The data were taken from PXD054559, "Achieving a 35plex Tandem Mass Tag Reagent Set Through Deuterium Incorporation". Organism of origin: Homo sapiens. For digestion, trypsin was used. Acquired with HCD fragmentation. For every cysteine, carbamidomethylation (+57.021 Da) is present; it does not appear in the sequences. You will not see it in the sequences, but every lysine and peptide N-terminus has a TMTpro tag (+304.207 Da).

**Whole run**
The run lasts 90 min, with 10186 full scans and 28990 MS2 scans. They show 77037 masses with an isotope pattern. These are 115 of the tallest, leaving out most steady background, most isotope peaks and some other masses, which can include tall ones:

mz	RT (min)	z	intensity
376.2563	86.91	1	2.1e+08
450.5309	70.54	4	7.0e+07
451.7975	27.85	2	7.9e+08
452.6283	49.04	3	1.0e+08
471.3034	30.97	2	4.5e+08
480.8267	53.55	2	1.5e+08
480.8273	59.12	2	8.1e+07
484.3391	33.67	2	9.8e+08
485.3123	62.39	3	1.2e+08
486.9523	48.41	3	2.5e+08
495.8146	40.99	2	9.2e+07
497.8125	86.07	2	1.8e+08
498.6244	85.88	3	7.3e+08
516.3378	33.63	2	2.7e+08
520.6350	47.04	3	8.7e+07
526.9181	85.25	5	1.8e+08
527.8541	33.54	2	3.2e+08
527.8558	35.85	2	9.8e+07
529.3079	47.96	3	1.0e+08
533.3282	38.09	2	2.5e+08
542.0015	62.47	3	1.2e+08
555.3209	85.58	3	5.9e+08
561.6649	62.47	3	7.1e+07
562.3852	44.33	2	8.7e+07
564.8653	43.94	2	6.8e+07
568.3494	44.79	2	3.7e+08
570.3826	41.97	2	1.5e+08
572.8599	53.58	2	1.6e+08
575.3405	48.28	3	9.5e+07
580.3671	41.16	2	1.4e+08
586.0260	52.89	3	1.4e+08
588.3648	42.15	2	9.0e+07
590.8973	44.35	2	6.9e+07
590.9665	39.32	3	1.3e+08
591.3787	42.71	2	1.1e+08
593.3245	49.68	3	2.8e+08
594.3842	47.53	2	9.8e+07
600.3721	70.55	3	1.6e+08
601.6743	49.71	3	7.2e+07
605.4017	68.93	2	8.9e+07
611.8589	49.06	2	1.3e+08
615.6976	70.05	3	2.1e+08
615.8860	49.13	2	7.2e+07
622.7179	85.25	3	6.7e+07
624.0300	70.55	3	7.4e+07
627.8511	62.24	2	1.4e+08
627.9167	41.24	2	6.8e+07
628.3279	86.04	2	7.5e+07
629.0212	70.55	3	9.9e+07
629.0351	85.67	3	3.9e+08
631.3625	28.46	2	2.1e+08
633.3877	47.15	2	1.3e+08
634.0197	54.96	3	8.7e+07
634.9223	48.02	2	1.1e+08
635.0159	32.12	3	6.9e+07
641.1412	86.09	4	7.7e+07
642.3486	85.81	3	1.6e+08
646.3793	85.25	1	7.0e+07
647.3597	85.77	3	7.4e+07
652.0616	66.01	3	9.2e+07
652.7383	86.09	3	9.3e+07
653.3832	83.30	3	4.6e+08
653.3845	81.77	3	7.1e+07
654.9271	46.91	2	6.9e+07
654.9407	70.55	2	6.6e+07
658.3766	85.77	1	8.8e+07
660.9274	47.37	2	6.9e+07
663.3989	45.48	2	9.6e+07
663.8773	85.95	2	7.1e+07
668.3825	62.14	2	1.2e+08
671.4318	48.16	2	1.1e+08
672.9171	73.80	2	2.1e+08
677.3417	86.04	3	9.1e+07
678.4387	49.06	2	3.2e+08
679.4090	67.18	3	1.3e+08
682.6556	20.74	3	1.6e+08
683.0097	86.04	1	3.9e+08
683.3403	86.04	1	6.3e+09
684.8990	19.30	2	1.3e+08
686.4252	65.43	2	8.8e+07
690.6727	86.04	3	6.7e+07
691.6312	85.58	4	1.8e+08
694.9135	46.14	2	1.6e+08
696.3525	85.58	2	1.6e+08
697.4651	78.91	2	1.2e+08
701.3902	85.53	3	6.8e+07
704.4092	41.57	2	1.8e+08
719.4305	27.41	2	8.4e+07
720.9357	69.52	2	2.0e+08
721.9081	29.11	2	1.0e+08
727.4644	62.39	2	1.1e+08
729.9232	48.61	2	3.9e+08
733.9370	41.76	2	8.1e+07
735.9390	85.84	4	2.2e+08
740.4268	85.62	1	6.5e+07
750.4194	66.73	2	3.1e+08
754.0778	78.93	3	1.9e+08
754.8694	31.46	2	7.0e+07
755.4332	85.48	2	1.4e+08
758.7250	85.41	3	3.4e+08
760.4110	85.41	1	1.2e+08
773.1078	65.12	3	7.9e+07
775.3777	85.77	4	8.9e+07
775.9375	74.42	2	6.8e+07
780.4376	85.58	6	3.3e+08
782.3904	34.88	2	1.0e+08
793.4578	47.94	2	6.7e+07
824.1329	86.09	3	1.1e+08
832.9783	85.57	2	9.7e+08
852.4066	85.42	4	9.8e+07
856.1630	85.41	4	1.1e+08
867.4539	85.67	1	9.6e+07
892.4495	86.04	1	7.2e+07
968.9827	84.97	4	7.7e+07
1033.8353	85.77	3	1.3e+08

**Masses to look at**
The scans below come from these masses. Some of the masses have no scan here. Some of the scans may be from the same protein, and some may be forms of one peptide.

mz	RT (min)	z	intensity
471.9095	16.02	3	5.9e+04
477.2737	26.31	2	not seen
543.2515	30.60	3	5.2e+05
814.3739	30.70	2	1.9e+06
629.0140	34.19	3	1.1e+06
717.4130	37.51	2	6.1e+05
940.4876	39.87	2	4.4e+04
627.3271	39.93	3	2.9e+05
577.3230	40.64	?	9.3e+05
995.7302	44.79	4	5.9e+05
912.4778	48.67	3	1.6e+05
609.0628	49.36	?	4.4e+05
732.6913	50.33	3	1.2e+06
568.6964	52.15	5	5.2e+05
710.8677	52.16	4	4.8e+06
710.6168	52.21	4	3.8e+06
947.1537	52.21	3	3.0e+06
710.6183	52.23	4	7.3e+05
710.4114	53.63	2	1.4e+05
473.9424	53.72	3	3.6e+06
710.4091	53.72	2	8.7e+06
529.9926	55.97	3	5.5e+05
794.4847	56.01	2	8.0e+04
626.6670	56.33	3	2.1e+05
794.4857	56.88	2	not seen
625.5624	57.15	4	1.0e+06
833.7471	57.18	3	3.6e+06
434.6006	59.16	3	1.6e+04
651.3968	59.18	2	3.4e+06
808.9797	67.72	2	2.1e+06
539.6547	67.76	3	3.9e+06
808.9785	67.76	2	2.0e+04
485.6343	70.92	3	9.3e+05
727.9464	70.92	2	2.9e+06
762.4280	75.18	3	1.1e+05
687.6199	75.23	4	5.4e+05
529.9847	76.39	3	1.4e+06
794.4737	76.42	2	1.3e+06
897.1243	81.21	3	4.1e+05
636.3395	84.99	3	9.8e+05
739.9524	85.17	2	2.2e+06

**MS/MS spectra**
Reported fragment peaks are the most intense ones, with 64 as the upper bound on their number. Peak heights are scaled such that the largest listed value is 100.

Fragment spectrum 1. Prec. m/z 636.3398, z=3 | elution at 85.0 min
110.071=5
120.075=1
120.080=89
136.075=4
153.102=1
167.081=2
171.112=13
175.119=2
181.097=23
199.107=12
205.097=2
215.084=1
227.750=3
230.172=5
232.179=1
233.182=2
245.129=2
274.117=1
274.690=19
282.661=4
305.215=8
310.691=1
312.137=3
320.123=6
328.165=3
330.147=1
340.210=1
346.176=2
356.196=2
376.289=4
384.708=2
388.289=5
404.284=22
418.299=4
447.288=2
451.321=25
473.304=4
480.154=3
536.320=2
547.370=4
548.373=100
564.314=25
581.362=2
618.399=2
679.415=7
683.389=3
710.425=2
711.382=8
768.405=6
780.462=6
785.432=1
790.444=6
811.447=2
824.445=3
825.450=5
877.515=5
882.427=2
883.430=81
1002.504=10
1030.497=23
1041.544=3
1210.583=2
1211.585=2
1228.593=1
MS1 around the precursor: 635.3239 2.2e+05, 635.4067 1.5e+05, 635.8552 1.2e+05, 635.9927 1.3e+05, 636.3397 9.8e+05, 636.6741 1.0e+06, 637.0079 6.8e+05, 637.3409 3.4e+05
Candidate peptides:
1. VCFGDFPTMPK, 0.99
Fragment assignments:
mz,ion
451.321,y1
548.373,y2
274.690,y2(2+)
679.415,y3
340.210,y3(2+)
780.462,y4
877.515,y5
404.284,b1
564.314,b2
711.382,b3
768.405,b4
883.430,b5
1030.497,b6
1228.593,b8
1210.583,b8-H2O
376.289,a1
536.320,a2
683.389,a3
1002.504,a6
171.112,internal PT-CO
181.097,internal PT-H2O
199.107,internal PT
205.097,internal FG
245.129,internal FP
312.137,internal PTM-H2O
320.123,internal FGD
328.165,internal FPT-H2O
330.147,internal PTM
346.176,internal FPT
480.154,internal CFGD
120.080,imm. F
305.215,cleaved tag
1211.585,b8-H2O isotope

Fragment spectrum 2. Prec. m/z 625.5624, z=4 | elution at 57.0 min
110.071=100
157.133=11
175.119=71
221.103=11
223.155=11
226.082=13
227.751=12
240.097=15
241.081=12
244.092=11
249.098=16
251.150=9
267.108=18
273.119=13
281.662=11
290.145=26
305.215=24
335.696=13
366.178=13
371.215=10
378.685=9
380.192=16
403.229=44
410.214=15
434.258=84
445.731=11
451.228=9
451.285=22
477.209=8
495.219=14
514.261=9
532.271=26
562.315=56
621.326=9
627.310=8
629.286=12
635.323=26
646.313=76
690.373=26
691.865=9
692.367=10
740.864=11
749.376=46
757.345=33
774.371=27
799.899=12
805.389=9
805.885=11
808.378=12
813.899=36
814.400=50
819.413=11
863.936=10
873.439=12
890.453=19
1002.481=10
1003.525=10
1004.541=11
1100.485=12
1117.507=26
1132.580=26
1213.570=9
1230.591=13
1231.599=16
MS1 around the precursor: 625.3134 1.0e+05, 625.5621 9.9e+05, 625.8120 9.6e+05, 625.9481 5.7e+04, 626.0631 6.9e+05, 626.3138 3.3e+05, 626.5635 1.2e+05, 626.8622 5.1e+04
Candidate peptides:
1. EQQEAIEHIDEVQNEIDR, 0.99
Fragment assignments:
mz,ion
175.119,y1
290.145,y2
403.229,y3
532.271,y4
646.313,y5
774.371,y6
873.439,y7
1002.481,y8
1117.507,y9
1230.591,y10
805.389,y13(2+)
434.258,b1
562.315,b2
690.373,b3
819.413,b4
890.453,b5
1003.525,b6
1132.580,b7
635.323,b8(2+)
691.865,b9(2+)
749.376,b10(2+)
813.899,b11(2+)
273.119,y2-NH3
514.261,y4-H2O
629.286,y5-NH3
757.345,y6-NH3
378.685,y6-H2O(2+)
1100.485,y9-NH3
1213.570,y10-NH3
740.864,b10-NH3(2+)
223.155,internal HI-CO
226.082,internal NE-H2O
244.092,internal NE
249.098,internal EH-H2O
251.150,internal HI
267.108,internal EH
366.178,internal HID
380.192,internal IEH
451.228,internal AIEH
495.219,internal EHID
110.071,imm. H
305.215,cleaved tag
692.367,b9(2+) isotope
805.885,y13(2+) isotope
814.400,b11(2+) isotope
1231.599,y10 isotope

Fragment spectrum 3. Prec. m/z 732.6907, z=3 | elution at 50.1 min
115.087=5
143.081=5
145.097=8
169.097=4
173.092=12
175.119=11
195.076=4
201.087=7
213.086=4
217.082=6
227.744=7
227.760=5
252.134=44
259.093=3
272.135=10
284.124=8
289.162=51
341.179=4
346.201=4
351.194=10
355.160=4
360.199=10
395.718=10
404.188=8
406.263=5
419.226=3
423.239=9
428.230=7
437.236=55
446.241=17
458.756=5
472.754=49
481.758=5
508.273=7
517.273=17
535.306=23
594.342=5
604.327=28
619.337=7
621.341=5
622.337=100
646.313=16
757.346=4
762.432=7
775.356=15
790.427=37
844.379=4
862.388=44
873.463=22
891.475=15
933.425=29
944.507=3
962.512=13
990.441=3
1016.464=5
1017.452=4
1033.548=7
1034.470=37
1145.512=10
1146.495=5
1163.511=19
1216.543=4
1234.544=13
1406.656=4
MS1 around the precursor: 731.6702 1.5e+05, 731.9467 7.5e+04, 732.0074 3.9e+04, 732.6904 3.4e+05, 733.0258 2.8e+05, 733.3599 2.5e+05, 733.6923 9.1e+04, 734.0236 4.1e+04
Candidate peptides:
1. TESPATAAETASEELDNR, 0.99
Fragment assignments:
mz,ion
175.119,y1
289.162,y2
404.188,y3
517.273,y4
646.313,y5
775.356,y6
862.388,y7
933.425,y8
1034.470,y9
1163.511,y10
1234.544,y11
406.263,b1
535.306,b2
622.337,b3
790.427,b5
891.475,b6
962.512,b7
1033.548,b8
272.135,y2-NH3
757.346,y6-H2O
844.379,y7-H2O
1016.464,y9-H2O
1017.452,y9-NH3
1145.512,y10-H2O
1146.495,y10-NH3
1216.543,y11-H2O
604.327,b3-H2O
873.463,b6-H2O
944.507,b7-H2O
594.342,a3
762.432,a5
115.087,internal AA-CO
143.081,internal AA
145.097,internal AT-CO
169.097,internal PA
173.092,internal AT
201.087,internal AE
217.082,internal ES
259.093,internal EE
341.179,internal PATA

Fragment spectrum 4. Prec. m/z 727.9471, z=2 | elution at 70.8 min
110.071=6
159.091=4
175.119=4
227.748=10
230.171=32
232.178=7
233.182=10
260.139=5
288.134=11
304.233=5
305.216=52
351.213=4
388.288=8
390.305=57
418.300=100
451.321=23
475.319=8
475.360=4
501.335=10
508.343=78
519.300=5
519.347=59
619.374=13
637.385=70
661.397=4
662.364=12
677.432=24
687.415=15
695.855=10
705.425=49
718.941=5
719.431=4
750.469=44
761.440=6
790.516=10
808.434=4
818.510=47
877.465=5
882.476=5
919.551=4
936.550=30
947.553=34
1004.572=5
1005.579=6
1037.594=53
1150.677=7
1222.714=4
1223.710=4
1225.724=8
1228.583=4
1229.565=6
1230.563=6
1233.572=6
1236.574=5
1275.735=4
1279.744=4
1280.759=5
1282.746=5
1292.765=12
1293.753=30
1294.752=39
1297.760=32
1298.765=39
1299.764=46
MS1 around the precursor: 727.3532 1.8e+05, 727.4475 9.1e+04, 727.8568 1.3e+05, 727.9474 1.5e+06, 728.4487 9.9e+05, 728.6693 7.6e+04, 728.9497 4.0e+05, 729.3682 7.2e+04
Candidate peptides:
1. ITWIEGK, 0.99
Fragment assignments:
mz,ion
451.321,y1
508.343,y2
637.385,y3
750.469,y4
936.550,y5
1037.594,y6
519.300,y6(2+)
418.300,b1
519.347,b2
705.425,b3
818.510,b4
947.553,b5
1004.572,b6
619.374,y3-H2O
501.335,b2-H2O
687.415,b3-H2O
390.305,a1
677.432,a3
790.516,a4
718.941,precursor-H2O(2+)
719.431,precursor-NH3(2+)
260.139,internal TW-CO
288.134,internal TW
159.091,imm. W
305.216,cleaved tag
1005.579,b6 isotope

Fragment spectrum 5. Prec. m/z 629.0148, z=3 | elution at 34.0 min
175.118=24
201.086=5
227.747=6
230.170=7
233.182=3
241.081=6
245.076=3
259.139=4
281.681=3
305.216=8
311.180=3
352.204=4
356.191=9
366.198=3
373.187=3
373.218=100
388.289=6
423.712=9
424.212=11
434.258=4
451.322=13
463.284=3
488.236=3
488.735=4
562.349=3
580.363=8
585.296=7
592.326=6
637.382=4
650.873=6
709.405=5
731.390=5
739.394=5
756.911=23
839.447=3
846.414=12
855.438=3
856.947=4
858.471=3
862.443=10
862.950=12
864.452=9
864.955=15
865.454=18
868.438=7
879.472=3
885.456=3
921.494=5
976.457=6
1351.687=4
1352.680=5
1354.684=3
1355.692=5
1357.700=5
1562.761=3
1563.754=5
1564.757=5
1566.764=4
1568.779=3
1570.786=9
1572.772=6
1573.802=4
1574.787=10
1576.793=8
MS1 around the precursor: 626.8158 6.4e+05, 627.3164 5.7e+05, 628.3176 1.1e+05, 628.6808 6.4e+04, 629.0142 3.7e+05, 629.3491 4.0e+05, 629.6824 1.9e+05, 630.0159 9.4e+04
Candidate peptides:
1. SAEFEKPDPTR, 0.99
Fragment assignments:
mz,ion
175.118,y1
373.218,y3
585.296,y5
463.284,b2
592.326,b3
739.394,b4
868.438,b5
650.873,b6(2+)
756.911,b8(2+)
259.139,y2-NH3
356.191,y3-NH3
305.216,cleaved tag

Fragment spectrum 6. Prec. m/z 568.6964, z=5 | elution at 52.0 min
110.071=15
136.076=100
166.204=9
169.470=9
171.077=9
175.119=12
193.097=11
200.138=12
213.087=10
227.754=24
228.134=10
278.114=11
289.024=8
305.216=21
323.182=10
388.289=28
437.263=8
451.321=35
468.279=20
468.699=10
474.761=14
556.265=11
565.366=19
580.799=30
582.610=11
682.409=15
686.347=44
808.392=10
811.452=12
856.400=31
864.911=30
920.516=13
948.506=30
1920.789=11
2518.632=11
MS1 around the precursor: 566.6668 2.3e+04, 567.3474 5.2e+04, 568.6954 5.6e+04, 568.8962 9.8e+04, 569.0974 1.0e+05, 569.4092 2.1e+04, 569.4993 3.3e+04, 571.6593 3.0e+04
Candidate peptides:
1. YLTEHPDPNNENIVGYNNK, 0.99
Fragment assignments:
mz,ion
451.321,y1
565.366,y2
468.279,b1
682.409,b3
811.452,b4
948.506,b5
474.761,b5(2+)
580.799,b7(2+)
686.347,b9(2+)
864.911,b12(2+)
856.400,b12-NH3(2+)
920.516,a5
200.138,internal NI-CO
213.087,internal PD
228.134,internal NI
278.114,internal YN
110.071,imm. H
136.076,imm. Y
305.216,cleaved tag

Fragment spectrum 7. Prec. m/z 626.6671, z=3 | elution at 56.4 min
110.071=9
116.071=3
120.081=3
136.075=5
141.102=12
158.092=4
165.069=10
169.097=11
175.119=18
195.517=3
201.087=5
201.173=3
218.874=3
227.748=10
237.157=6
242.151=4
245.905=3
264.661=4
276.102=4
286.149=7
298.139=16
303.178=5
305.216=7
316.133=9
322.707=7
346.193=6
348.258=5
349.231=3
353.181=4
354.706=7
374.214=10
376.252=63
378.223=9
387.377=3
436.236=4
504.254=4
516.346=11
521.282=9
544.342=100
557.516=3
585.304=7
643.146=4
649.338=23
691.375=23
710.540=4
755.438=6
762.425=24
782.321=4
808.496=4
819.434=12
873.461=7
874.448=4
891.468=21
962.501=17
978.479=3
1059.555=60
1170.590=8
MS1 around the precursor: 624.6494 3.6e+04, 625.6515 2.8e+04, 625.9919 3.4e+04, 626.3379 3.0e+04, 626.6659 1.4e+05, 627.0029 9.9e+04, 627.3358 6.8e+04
Candidate peptides:
1. APAM[Oxidation]QPAEIQFAQR, 0.99
Fragment assignments:
mz,ion
175.119,y1
303.178,y2
374.214,y3
521.282,y4
649.338,y5
762.425,y6
891.468,y7
962.501,y8
1059.555,y9
376.252,b1
544.342,b3
691.375,b4
819.434,b5
158.092,y1-NH3
286.149,y2-NH3
504.254,y4-NH3
873.461,y7-H2O
874.448,y7-NH3
1170.590,y10-NH3
585.304,y10-H2O(2+)
755.438,b5-CH4SO
348.258,a1
516.346,a3
141.102,internal PA-CO
169.097,internal PA
201.087,internal AE
242.151,internal IQ
276.102,internal M[Oxidation]Q
298.139,internal PAE
316.133,internal PAM[Oxidation]
120.081,imm. F
305.216,cleaved tag

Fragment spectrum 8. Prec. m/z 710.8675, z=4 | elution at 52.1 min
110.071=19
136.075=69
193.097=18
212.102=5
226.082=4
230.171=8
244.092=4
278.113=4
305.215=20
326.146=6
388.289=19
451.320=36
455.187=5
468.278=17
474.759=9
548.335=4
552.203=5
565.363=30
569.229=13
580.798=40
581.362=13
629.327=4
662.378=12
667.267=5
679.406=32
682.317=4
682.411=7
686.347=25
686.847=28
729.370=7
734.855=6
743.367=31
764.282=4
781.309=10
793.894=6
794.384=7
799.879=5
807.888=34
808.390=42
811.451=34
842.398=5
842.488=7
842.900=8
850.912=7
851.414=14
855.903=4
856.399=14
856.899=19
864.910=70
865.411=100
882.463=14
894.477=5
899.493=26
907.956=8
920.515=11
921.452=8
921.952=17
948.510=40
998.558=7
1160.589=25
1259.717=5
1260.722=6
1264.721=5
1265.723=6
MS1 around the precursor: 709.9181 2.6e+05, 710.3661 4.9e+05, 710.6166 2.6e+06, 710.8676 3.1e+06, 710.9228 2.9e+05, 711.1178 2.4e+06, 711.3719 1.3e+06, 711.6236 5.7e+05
Candidate peptides:
1. YLTEHPDPNNENIVGYNNK via the M+1 peak, 0.85
Fragment assignments:
mz,ion
451.320,y1
565.363,y2
679.406,y3
899.493,y5
998.558,y6
468.278,b1
581.362,b2
682.411,b3
811.451,b4
948.510,b5
474.759,b5(2+)
1160.589,b7
580.798,b7(2+)
629.327,b8(2+)
686.347,b9(2+)
743.367,b10(2+)
807.888,b11(2+)
864.910,b12(2+)
921.452,b13(2+)
548.335,y2-NH3
662.378,y3-NH3
882.463,y5-NH3
734.855,b10-NH3(2+)
855.903,b12-H2O(2+)
856.399,b12-NH3(2+)
920.515,a5
212.102,internal PN
226.082,internal NE-H2O
244.092,internal NE
278.113,internal YN
326.146,internal PNN
455.187,internal PNNE
569.229,internal PNNEN
667.267,internal PDPNNE
682.317,internal PNNENI
110.071,imm. H
136.075,imm. Y
305.215,cleaved tag
686.847,b9(2+) isotope
808.390,b11(2+) isotope
856.899,b12-NH3(2+) isotope
865.411,b12(2+) isotope
921.952,b13(2+) isotope

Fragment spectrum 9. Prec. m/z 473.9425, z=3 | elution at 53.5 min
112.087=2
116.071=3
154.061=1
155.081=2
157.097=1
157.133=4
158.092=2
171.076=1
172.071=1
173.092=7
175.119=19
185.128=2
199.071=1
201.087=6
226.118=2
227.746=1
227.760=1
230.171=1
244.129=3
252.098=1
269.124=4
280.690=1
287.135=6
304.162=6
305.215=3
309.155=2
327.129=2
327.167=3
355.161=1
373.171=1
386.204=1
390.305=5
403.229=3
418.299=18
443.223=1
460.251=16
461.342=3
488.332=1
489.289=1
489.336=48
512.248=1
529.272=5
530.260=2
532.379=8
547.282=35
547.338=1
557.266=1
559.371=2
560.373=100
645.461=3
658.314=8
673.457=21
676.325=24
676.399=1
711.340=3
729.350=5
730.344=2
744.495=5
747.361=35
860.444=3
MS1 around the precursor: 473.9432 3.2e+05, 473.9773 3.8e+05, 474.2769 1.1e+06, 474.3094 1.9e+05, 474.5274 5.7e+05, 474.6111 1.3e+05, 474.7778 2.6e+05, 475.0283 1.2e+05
Candidate peptides:
1. LAAIAESGVER, 0.99
Fragment assignments:
mz,ion
175.119,y1
304.162,y2
403.229,y3
460.251,y4
547.282,y5
676.325,y6
747.361,y7
860.444,y8
418.299,b1
489.336,b2
560.373,b3
673.457,b4
744.495,b5
158.092,y1-NH3
287.135,y2-NH3
386.204,y3-NH3
443.223,y4-NH3
529.272,y5-H2O
530.260,y5-NH3
658.314,y6-H2O
729.350,y7-H2O
390.305,a1
461.342,a2
532.379,a3
645.461,a4
157.097,internal GV
157.133,internal AI-CO
173.092,internal AE-CO
185.128,internal AI
201.087,internal AE
226.118,internal SGV-H2O
244.129,internal SGV
373.171,internal ESGV
112.087,imm. R-NH3
305.215,cleaved tag

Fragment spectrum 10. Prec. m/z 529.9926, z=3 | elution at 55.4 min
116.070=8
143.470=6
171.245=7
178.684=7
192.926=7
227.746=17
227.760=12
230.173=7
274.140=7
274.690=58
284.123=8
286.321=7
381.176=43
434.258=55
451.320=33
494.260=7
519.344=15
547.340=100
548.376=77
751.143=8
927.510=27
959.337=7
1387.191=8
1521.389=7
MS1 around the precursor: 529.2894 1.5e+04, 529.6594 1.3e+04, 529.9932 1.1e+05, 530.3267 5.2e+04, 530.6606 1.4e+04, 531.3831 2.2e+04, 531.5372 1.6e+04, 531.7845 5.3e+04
Candidate peptides:
1. EIPPADIPK, 0.99
Fragment assignments:
mz,ion
451.320,y1
548.376,y2
274.690,y2(2+)
434.258,b1
547.340,b2
927.510,b6
519.344,a2
284.123,internal PAD
381.176,internal PPAD
494.260,internal PPADI

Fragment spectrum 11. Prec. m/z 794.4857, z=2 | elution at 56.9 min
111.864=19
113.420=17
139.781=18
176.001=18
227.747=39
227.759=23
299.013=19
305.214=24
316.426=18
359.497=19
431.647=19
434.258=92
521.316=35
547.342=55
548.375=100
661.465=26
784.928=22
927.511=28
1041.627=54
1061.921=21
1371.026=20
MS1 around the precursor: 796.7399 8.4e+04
The same neutral mass as scan 10, at another charge, but 2 min later. Recurring here: scan 10's b1, b2, b6 and y2.
Candidate peptides:
1. EIPPADIPK, 0.98
Fragment assignments:
mz,ion
548.375,y2
661.465,y3
1041.627,y7
521.316,y7(2+)
434.258,b1
547.342,b2
927.511,b6
305.214,cleaved tag

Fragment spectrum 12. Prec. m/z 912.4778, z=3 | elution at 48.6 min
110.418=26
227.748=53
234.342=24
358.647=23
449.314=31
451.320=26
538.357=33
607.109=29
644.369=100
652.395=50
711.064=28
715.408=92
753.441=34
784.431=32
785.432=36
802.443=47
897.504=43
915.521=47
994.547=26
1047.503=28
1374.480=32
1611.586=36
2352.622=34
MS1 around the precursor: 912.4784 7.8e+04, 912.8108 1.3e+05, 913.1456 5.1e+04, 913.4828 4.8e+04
Candidate peptides:
1. GGGPAASLQNDLNQGGPGSTNSK, 0.90
Fragment assignments:
mz,ion
451.320,y1
538.357,y2
652.395,y3
753.441,y4
897.504,y6
994.547,y7
644.369,b5
715.408,b6
802.443,b7
915.521,b8
784.431,b7-H2O

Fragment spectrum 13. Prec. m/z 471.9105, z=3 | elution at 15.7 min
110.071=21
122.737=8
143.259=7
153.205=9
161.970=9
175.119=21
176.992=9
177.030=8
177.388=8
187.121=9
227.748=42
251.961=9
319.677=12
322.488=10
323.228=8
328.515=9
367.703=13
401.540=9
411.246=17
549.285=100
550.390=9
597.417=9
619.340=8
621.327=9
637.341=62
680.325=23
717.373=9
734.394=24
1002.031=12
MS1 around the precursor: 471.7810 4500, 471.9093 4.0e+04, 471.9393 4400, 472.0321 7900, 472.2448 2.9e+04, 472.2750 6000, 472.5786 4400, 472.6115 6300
Candidate peptides:
1. EDMPPEHVR, 0.98
Fragment assignments:
mz,ion
175.119,y1
411.246,y3
637.341,y5
734.394,y6
367.703,y6(2+)
549.285,b2
680.325,b3
717.373,y6-NH3
110.071,imm. H

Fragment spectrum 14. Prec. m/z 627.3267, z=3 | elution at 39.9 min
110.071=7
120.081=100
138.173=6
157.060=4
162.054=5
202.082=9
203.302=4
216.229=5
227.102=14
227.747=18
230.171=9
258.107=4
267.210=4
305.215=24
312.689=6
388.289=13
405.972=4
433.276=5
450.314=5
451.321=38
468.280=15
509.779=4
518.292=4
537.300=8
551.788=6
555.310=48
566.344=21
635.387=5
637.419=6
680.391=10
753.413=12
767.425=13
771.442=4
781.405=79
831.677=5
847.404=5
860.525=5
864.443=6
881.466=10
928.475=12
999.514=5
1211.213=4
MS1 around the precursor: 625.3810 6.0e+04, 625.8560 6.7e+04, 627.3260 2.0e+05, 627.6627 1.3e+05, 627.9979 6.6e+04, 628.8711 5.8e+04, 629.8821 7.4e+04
Candidate peptides:
1. YSPEFANSNDK, 0.99
Fragment assignments:
mz,ion
451.321,y1
566.344,y2
680.391,y3
767.425,y4
881.466,y5
468.280,b1
555.310,b2
781.405,b4
928.475,b5
999.514,b6
864.443,y5-NH3
537.300,b2-H2O
753.413,a4
202.082,internal NS
227.102,internal PE
120.081,imm. F
305.215,cleaved tag

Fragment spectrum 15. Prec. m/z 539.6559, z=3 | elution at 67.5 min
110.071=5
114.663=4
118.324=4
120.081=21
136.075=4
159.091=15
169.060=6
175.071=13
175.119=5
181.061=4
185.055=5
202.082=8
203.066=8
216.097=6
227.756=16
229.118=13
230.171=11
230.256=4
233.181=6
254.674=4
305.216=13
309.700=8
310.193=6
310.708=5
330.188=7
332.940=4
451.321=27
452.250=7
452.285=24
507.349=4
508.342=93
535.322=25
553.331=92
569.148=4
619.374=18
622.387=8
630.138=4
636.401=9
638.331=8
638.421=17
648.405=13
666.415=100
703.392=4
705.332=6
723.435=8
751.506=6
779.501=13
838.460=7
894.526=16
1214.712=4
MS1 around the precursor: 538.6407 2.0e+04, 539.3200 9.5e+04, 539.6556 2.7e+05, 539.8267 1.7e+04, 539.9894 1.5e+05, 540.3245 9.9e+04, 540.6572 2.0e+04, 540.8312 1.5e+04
Candidate peptides:
1. FTILDSQGK, 0.99
Fragment assignments:
mz,ion
451.321,y1
508.342,y2
254.674,y2(2+)
636.401,y3
723.435,y4
838.460,y5
452.285,b1
553.331,b2
666.415,b3
779.501,b4
894.526,b5
619.374,y3-NH3
310.193,y3-NH3(2+)
535.322,b2-H2O
648.405,b3-H2O
638.421,a3
751.506,a4
175.071,internal DS-CO
185.055,internal DS-H2O
203.066,internal DS
216.097,internal SQ
229.118,internal LD
120.081,imm. F
305.216,cleaved tag

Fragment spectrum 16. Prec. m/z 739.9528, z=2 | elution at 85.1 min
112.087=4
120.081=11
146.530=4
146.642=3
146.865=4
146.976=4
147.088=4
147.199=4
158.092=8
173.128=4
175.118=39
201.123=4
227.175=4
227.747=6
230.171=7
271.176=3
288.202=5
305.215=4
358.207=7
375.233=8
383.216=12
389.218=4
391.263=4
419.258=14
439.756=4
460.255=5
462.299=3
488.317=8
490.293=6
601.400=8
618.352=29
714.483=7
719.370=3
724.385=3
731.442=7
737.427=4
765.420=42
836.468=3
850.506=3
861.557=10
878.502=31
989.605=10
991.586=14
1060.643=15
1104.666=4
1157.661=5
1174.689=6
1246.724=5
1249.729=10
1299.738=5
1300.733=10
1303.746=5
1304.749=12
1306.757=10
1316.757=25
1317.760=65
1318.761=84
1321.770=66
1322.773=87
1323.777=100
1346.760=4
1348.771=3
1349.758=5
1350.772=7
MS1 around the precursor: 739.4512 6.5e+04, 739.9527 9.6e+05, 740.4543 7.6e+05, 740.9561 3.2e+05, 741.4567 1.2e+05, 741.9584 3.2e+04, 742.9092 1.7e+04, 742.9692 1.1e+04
Candidate peptides:
1. NAQFIIISLR, 0.99
Fragment assignments:
mz,ion
175.118,y1
288.202,y2
375.233,y3
488.317,y4
601.400,y5
714.483,y6
861.557,y7
989.605,y8
1060.643,y9
419.258,b1
490.293,b2
618.352,b3
765.420,b4
878.502,b5
991.586,b6
1104.666,b7
158.092,y1-NH3
271.176,y2-NH3
358.207,y3-NH3
391.263,a1
462.299,a2
737.427,a4
850.506,a5
731.442,precursor-NH3(2+)
389.218,internal QFI
460.255,internal AQFI
112.087,imm. R-NH3
120.081,imm. F
305.215,cleaved tag

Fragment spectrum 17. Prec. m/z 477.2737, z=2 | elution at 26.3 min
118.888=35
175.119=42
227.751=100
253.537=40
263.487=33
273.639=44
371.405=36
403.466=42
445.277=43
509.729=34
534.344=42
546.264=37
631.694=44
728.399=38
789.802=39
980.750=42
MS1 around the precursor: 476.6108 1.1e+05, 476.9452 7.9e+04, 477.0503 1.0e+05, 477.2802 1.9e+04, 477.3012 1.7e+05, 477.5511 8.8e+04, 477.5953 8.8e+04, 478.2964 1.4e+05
Candidate peptides: no reliable match

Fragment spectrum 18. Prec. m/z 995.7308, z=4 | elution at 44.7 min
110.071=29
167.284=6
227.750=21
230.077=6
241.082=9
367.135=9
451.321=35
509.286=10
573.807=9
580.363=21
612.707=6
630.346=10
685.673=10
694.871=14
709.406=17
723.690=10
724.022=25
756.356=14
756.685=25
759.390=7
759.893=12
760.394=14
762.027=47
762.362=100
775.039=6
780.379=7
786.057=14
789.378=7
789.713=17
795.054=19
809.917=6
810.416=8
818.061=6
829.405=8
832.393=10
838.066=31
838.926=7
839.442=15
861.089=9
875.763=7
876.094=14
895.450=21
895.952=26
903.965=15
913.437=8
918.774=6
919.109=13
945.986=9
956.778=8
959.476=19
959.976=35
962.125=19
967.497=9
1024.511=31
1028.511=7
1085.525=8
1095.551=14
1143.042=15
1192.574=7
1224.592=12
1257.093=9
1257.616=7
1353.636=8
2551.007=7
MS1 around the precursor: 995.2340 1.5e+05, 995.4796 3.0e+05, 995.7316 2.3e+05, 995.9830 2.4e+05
Candidate peptides:
1. VAQREEELEETGN[Deamidated]QHNDVEIEEAGEEEEK via the M+1 peak, 0.35
2. VAQREEELEETGNQHN[Deamidated]DVEIEEAGEEEEK via the M+1 peak, 0.30
3. VAQREEELEETGNQ[Deamidated]HNDVEIEEAGEEEEK via the M+1 peak, 0.20
Fragment assignments, taking the likeliest candidate:
mz,ion
451.321,y1
580.363,y2
709.406,y3
967.497,y5
1024.511,y6
1095.551,y7
1224.592,y8
1353.636,y9
509.286,b6(2+)
573.807,b7(2+)
630.346,b8(2+)
694.871,b9(2+)
759.390,b10(2+)
809.917,b11(2+)
895.952,b13(2+)
959.976,b14(2+)
1028.511,b15(2+)
1085.525,b16(2+)
724.022,b16(3+)
1143.042,b17(2+)
762.362,b17(3+)
1192.574,b18(2+)
1257.093,b19(2+)
876.094,b20(3+)
919.109,b21(3+)
962.125,b22(3+)
789.378,y11-H2O(2+)
838.926,y12-H2O(2+)
230.077,internal ND
367.135,internal HND
110.071,imm. H
759.893,b10(2+) isotope
760.394,b10(2+) 2nd isotope
810.416,b11(2+) isotope

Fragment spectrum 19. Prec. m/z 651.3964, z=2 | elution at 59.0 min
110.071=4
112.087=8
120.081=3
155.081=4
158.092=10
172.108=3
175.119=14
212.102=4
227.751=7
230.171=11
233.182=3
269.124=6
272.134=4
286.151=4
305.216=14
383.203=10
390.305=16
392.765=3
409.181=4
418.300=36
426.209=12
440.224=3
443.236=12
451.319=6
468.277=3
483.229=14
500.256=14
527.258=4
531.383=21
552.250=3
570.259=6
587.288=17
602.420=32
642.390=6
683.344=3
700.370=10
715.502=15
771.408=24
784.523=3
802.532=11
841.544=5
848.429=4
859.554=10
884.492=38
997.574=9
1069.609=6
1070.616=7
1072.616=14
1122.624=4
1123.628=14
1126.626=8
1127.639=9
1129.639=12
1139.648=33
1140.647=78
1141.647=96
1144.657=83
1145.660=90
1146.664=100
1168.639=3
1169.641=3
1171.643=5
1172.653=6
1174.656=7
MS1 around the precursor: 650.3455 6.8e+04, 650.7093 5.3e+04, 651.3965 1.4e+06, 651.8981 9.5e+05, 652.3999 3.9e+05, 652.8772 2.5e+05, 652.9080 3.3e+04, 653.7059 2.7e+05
Candidate peptides:
1. LLALSGPGGGR, 0.99
Fragment assignments:
mz,ion
175.119,y1
443.236,y5
500.256,y6
587.288,y7
700.370,y8
771.408,y9
884.492,y10
418.300,b1
531.383,b2
602.420,b3
715.502,b4
802.532,b5
859.554,b6
158.092,y1-NH3
272.134,y3-NH3
426.209,y5-NH3
483.229,y6-NH3
570.259,y7-NH3
683.344,y8-NH3
784.523,b5-H2O
841.544,b6-H2O
390.305,a1
642.390,precursor-H2O(2+)
212.102,internal GPG
269.124,internal GPGG
112.087,imm. R-NH3
305.216,cleaved tag

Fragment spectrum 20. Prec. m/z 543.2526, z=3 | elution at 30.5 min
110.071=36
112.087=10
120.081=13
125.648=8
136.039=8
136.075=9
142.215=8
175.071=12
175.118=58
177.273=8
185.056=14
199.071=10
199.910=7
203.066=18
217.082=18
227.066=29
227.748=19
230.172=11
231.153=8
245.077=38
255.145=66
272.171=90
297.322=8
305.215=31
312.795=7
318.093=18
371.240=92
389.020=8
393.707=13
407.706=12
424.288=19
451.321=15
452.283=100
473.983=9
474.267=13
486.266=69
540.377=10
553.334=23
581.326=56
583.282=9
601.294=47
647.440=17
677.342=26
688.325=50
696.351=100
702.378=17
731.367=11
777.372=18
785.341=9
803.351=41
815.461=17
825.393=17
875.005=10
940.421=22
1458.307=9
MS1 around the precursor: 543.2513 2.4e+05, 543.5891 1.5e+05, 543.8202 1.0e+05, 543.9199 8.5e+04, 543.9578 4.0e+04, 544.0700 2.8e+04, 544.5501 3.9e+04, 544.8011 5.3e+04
Candidate peptides:
1. FEDEDSDDVPR, 0.99
Fragment assignments:
mz,ion
175.118,y1
272.171,y2
371.240,y3
486.266,y4
601.294,y5
688.325,y6
803.351,y7
452.283,b1
581.326,b2
696.351,b3
825.393,b4
940.421,b5
255.145,y2-NH3
583.282,y5-H2O
785.341,y7-H2O
424.288,a1
553.334,a2
175.071,internal DS-CO
185.056,internal DS-H2O
203.066,internal DS
217.082,internal ED-CO
227.066,internal ED-H2O
245.077,internal ED
318.093,internal DSD
112.087,imm. R-NH3
120.081,imm. F
305.215,cleaved tag

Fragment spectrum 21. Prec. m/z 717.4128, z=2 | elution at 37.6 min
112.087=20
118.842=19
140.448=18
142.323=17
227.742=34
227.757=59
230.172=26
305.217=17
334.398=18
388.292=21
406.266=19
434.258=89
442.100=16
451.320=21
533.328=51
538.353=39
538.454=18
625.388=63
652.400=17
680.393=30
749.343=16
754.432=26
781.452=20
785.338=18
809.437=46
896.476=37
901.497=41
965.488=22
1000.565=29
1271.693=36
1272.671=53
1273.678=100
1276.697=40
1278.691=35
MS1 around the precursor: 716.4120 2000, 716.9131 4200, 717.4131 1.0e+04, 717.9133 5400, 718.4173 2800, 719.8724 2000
Candidate peptides:
1. EVFESSK, 0.99
Fragment assignments:
mz,ion
451.320,y1
538.353,y2
625.388,y3
754.432,y4
901.497,y5
1000.565,y6
434.258,b1
533.328,b2
680.393,b3
809.437,b4
896.476,b5
965.488,b6-H2O
406.266,a1
652.400,a3
305.217,cleaved tag

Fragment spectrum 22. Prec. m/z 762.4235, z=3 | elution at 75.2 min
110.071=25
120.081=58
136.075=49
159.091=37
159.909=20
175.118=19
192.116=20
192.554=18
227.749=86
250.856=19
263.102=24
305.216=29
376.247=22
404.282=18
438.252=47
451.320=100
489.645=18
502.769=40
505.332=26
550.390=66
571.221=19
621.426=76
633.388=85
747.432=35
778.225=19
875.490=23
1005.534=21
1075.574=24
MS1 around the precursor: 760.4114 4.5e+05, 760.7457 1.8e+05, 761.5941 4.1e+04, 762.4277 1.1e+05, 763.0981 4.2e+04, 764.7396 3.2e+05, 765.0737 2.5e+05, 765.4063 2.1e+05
Candidate peptides:
1. SIQNQEAFDLDVAVK, 0.99
Fragment assignments:
mz,ion
451.320,y1
550.390,y2
621.426,y3
505.332,b2
633.388,b3
747.432,b4
875.490,b5
1075.574,b7
263.102,internal FD
120.081,imm. F
305.216,cleaved tag

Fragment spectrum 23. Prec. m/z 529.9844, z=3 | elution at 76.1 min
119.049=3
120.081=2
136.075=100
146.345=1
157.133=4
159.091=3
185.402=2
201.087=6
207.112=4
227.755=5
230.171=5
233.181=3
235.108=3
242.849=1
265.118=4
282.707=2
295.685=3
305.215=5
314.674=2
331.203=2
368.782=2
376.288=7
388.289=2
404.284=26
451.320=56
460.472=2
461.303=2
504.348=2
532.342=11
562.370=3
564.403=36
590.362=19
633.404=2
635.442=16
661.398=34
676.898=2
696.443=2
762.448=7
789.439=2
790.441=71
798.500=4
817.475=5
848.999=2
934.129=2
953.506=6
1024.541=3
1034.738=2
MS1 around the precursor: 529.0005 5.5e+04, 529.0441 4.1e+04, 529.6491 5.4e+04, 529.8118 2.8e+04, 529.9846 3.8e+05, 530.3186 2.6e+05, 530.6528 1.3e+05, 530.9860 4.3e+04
Candidate peptides:
1. VWAEYALK, 0.99
Fragment assignments:
mz,ion
451.320,y1
564.403,y2
282.707,y2(2+)
635.442,y3
798.500,y4
404.284,b1
590.362,b2
661.398,b3
790.441,b4
953.506,b5
1024.541,b6
376.288,a1
562.370,a2
633.404,a3
762.448,a4
201.087,internal AE
207.112,internal YA-CO
235.108,internal YA
136.075,imm. Y
159.091,imm. W
305.215,cleaved tag

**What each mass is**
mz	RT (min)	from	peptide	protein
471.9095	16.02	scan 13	EDMPPEHVR	PRPF8
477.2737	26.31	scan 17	not assigned	-
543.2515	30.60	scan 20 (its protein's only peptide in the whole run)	FEDEDSDDVPR	RBM25 (rests on one peptide)
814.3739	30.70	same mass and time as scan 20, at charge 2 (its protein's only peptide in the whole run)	FEDEDSDDVPR	RBM25 (rests on one peptide)
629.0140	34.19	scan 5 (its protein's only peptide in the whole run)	SAEFEKPDPTR	ZCCHC17 (rests on one peptide)
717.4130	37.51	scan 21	EVFESSK	UGGT1
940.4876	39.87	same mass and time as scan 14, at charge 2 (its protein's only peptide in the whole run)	YSPEFANSNDK	NUS1 (rests on one peptide)
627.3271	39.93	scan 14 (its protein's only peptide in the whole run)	YSPEFANSNDK	NUS1 (rests on one peptide)
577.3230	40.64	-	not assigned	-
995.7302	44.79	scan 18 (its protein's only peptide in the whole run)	VAQREEELEETGN[Deamidated]QHNDVEIEEAGEEEEK via the M+1 peak (uncertain)	PNN (rests on one peptide)
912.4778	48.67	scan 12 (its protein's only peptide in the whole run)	GGGPAASLQNDLNQGGPGSTNSK	ZFYVE19 (rests on one peptide)
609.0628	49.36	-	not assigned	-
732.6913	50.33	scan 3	TESPATAAETASEELDNR	SMC4
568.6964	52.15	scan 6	YLTEHPDPNNENIVGYNNK	PRPF8
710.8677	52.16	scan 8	YLTEHPDPNNENIVGYNNK via the M+1 peak	PRPF8
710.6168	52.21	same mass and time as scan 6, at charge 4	YLTEHPDPNNENIVGYNNK	PRPF8
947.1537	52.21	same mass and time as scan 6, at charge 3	YLTEHPDPNNENIVGYNNK	PRPF8
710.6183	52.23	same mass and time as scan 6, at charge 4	YLTEHPDPNNENIVGYNNK	PRPF8
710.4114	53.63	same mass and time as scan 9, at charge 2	LAAIAESGVER	PSMB6
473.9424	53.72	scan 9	LAAIAESGVER	PSMB6
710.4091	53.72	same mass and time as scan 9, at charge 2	LAAIAESGVER	PSMB6
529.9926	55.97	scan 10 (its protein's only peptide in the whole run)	EIPPADIPK	NKRF (rests on one peptide)
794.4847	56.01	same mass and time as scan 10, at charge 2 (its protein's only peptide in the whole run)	EIPPADIPK	NKRF (rests on one peptide)
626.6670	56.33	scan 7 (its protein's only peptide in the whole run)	APAM[Oxidation]QPAEIQFAQR	RRP1B (rests on one peptide)
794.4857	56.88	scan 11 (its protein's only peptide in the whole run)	EIPPADIPK	NKRF (rests on one peptide)
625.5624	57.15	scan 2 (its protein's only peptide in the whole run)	EQQEAIEHIDEVQNEIDR	SET (or a close relative) (rests on one peptide)
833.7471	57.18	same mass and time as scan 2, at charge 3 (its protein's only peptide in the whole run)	EQQEAIEHIDEVQNEIDR	SET (or a close relative) (rests on one peptide)
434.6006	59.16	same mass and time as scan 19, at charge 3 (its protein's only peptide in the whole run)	LLALSGPGGGR	PNN (rests on one peptide)
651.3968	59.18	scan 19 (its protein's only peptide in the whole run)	LLALSGPGGGR	PNN (rests on one peptide)
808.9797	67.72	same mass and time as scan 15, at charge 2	FTILDSQGK	UGGT1
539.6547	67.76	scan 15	FTILDSQGK	UGGT1
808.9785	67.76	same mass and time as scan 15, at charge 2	FTILDSQGK	UGGT1
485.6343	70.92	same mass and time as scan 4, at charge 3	ITWIEGK	EGLN1
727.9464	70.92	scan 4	ITWIEGK	EGLN1
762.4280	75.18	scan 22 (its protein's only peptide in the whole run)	SIQNQEAFDLDVAVK	CD109 (rests on one peptide)
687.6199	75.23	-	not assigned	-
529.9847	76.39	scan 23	VWAEYALK	PRPF8
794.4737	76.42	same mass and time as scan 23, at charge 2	VWAEYALK	PRPF8
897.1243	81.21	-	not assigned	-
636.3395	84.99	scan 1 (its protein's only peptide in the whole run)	VCFGDFPTMPK	ELAC2 (rests on one peptide)
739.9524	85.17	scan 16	NAQFIIISLR	SMC4

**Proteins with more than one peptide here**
- Scans 3 and 16: 2 peptides of Structural maintenance of chromosomes protein 4 (SMC4, Q9NTJ3). These scans cover residues 39-56 and 1243-1252 of its 1288 residues.
- Scans 6, 8, 13 and 23: 3 peptides of Pre-mRNA-processing-splicing factor 8 (PRPF8, Q6P2Q9). These scans cover residues 59-67, 1113-1131 and 1385-1392 of its 2335 residues.
- Scans 15 and 21: 2 peptides of UDP-glucose:glycoprotein glucosyltransferase 1 (UGGT1, Q9NYU2). These scans cover residues 723-731 and 863-869 of its 1555 residues.
- Scans 18 and 19: 2 peptides of Pinin (PNN, Q9H307). These scans cover residues 44-54 and 312-340 of its 717 residues.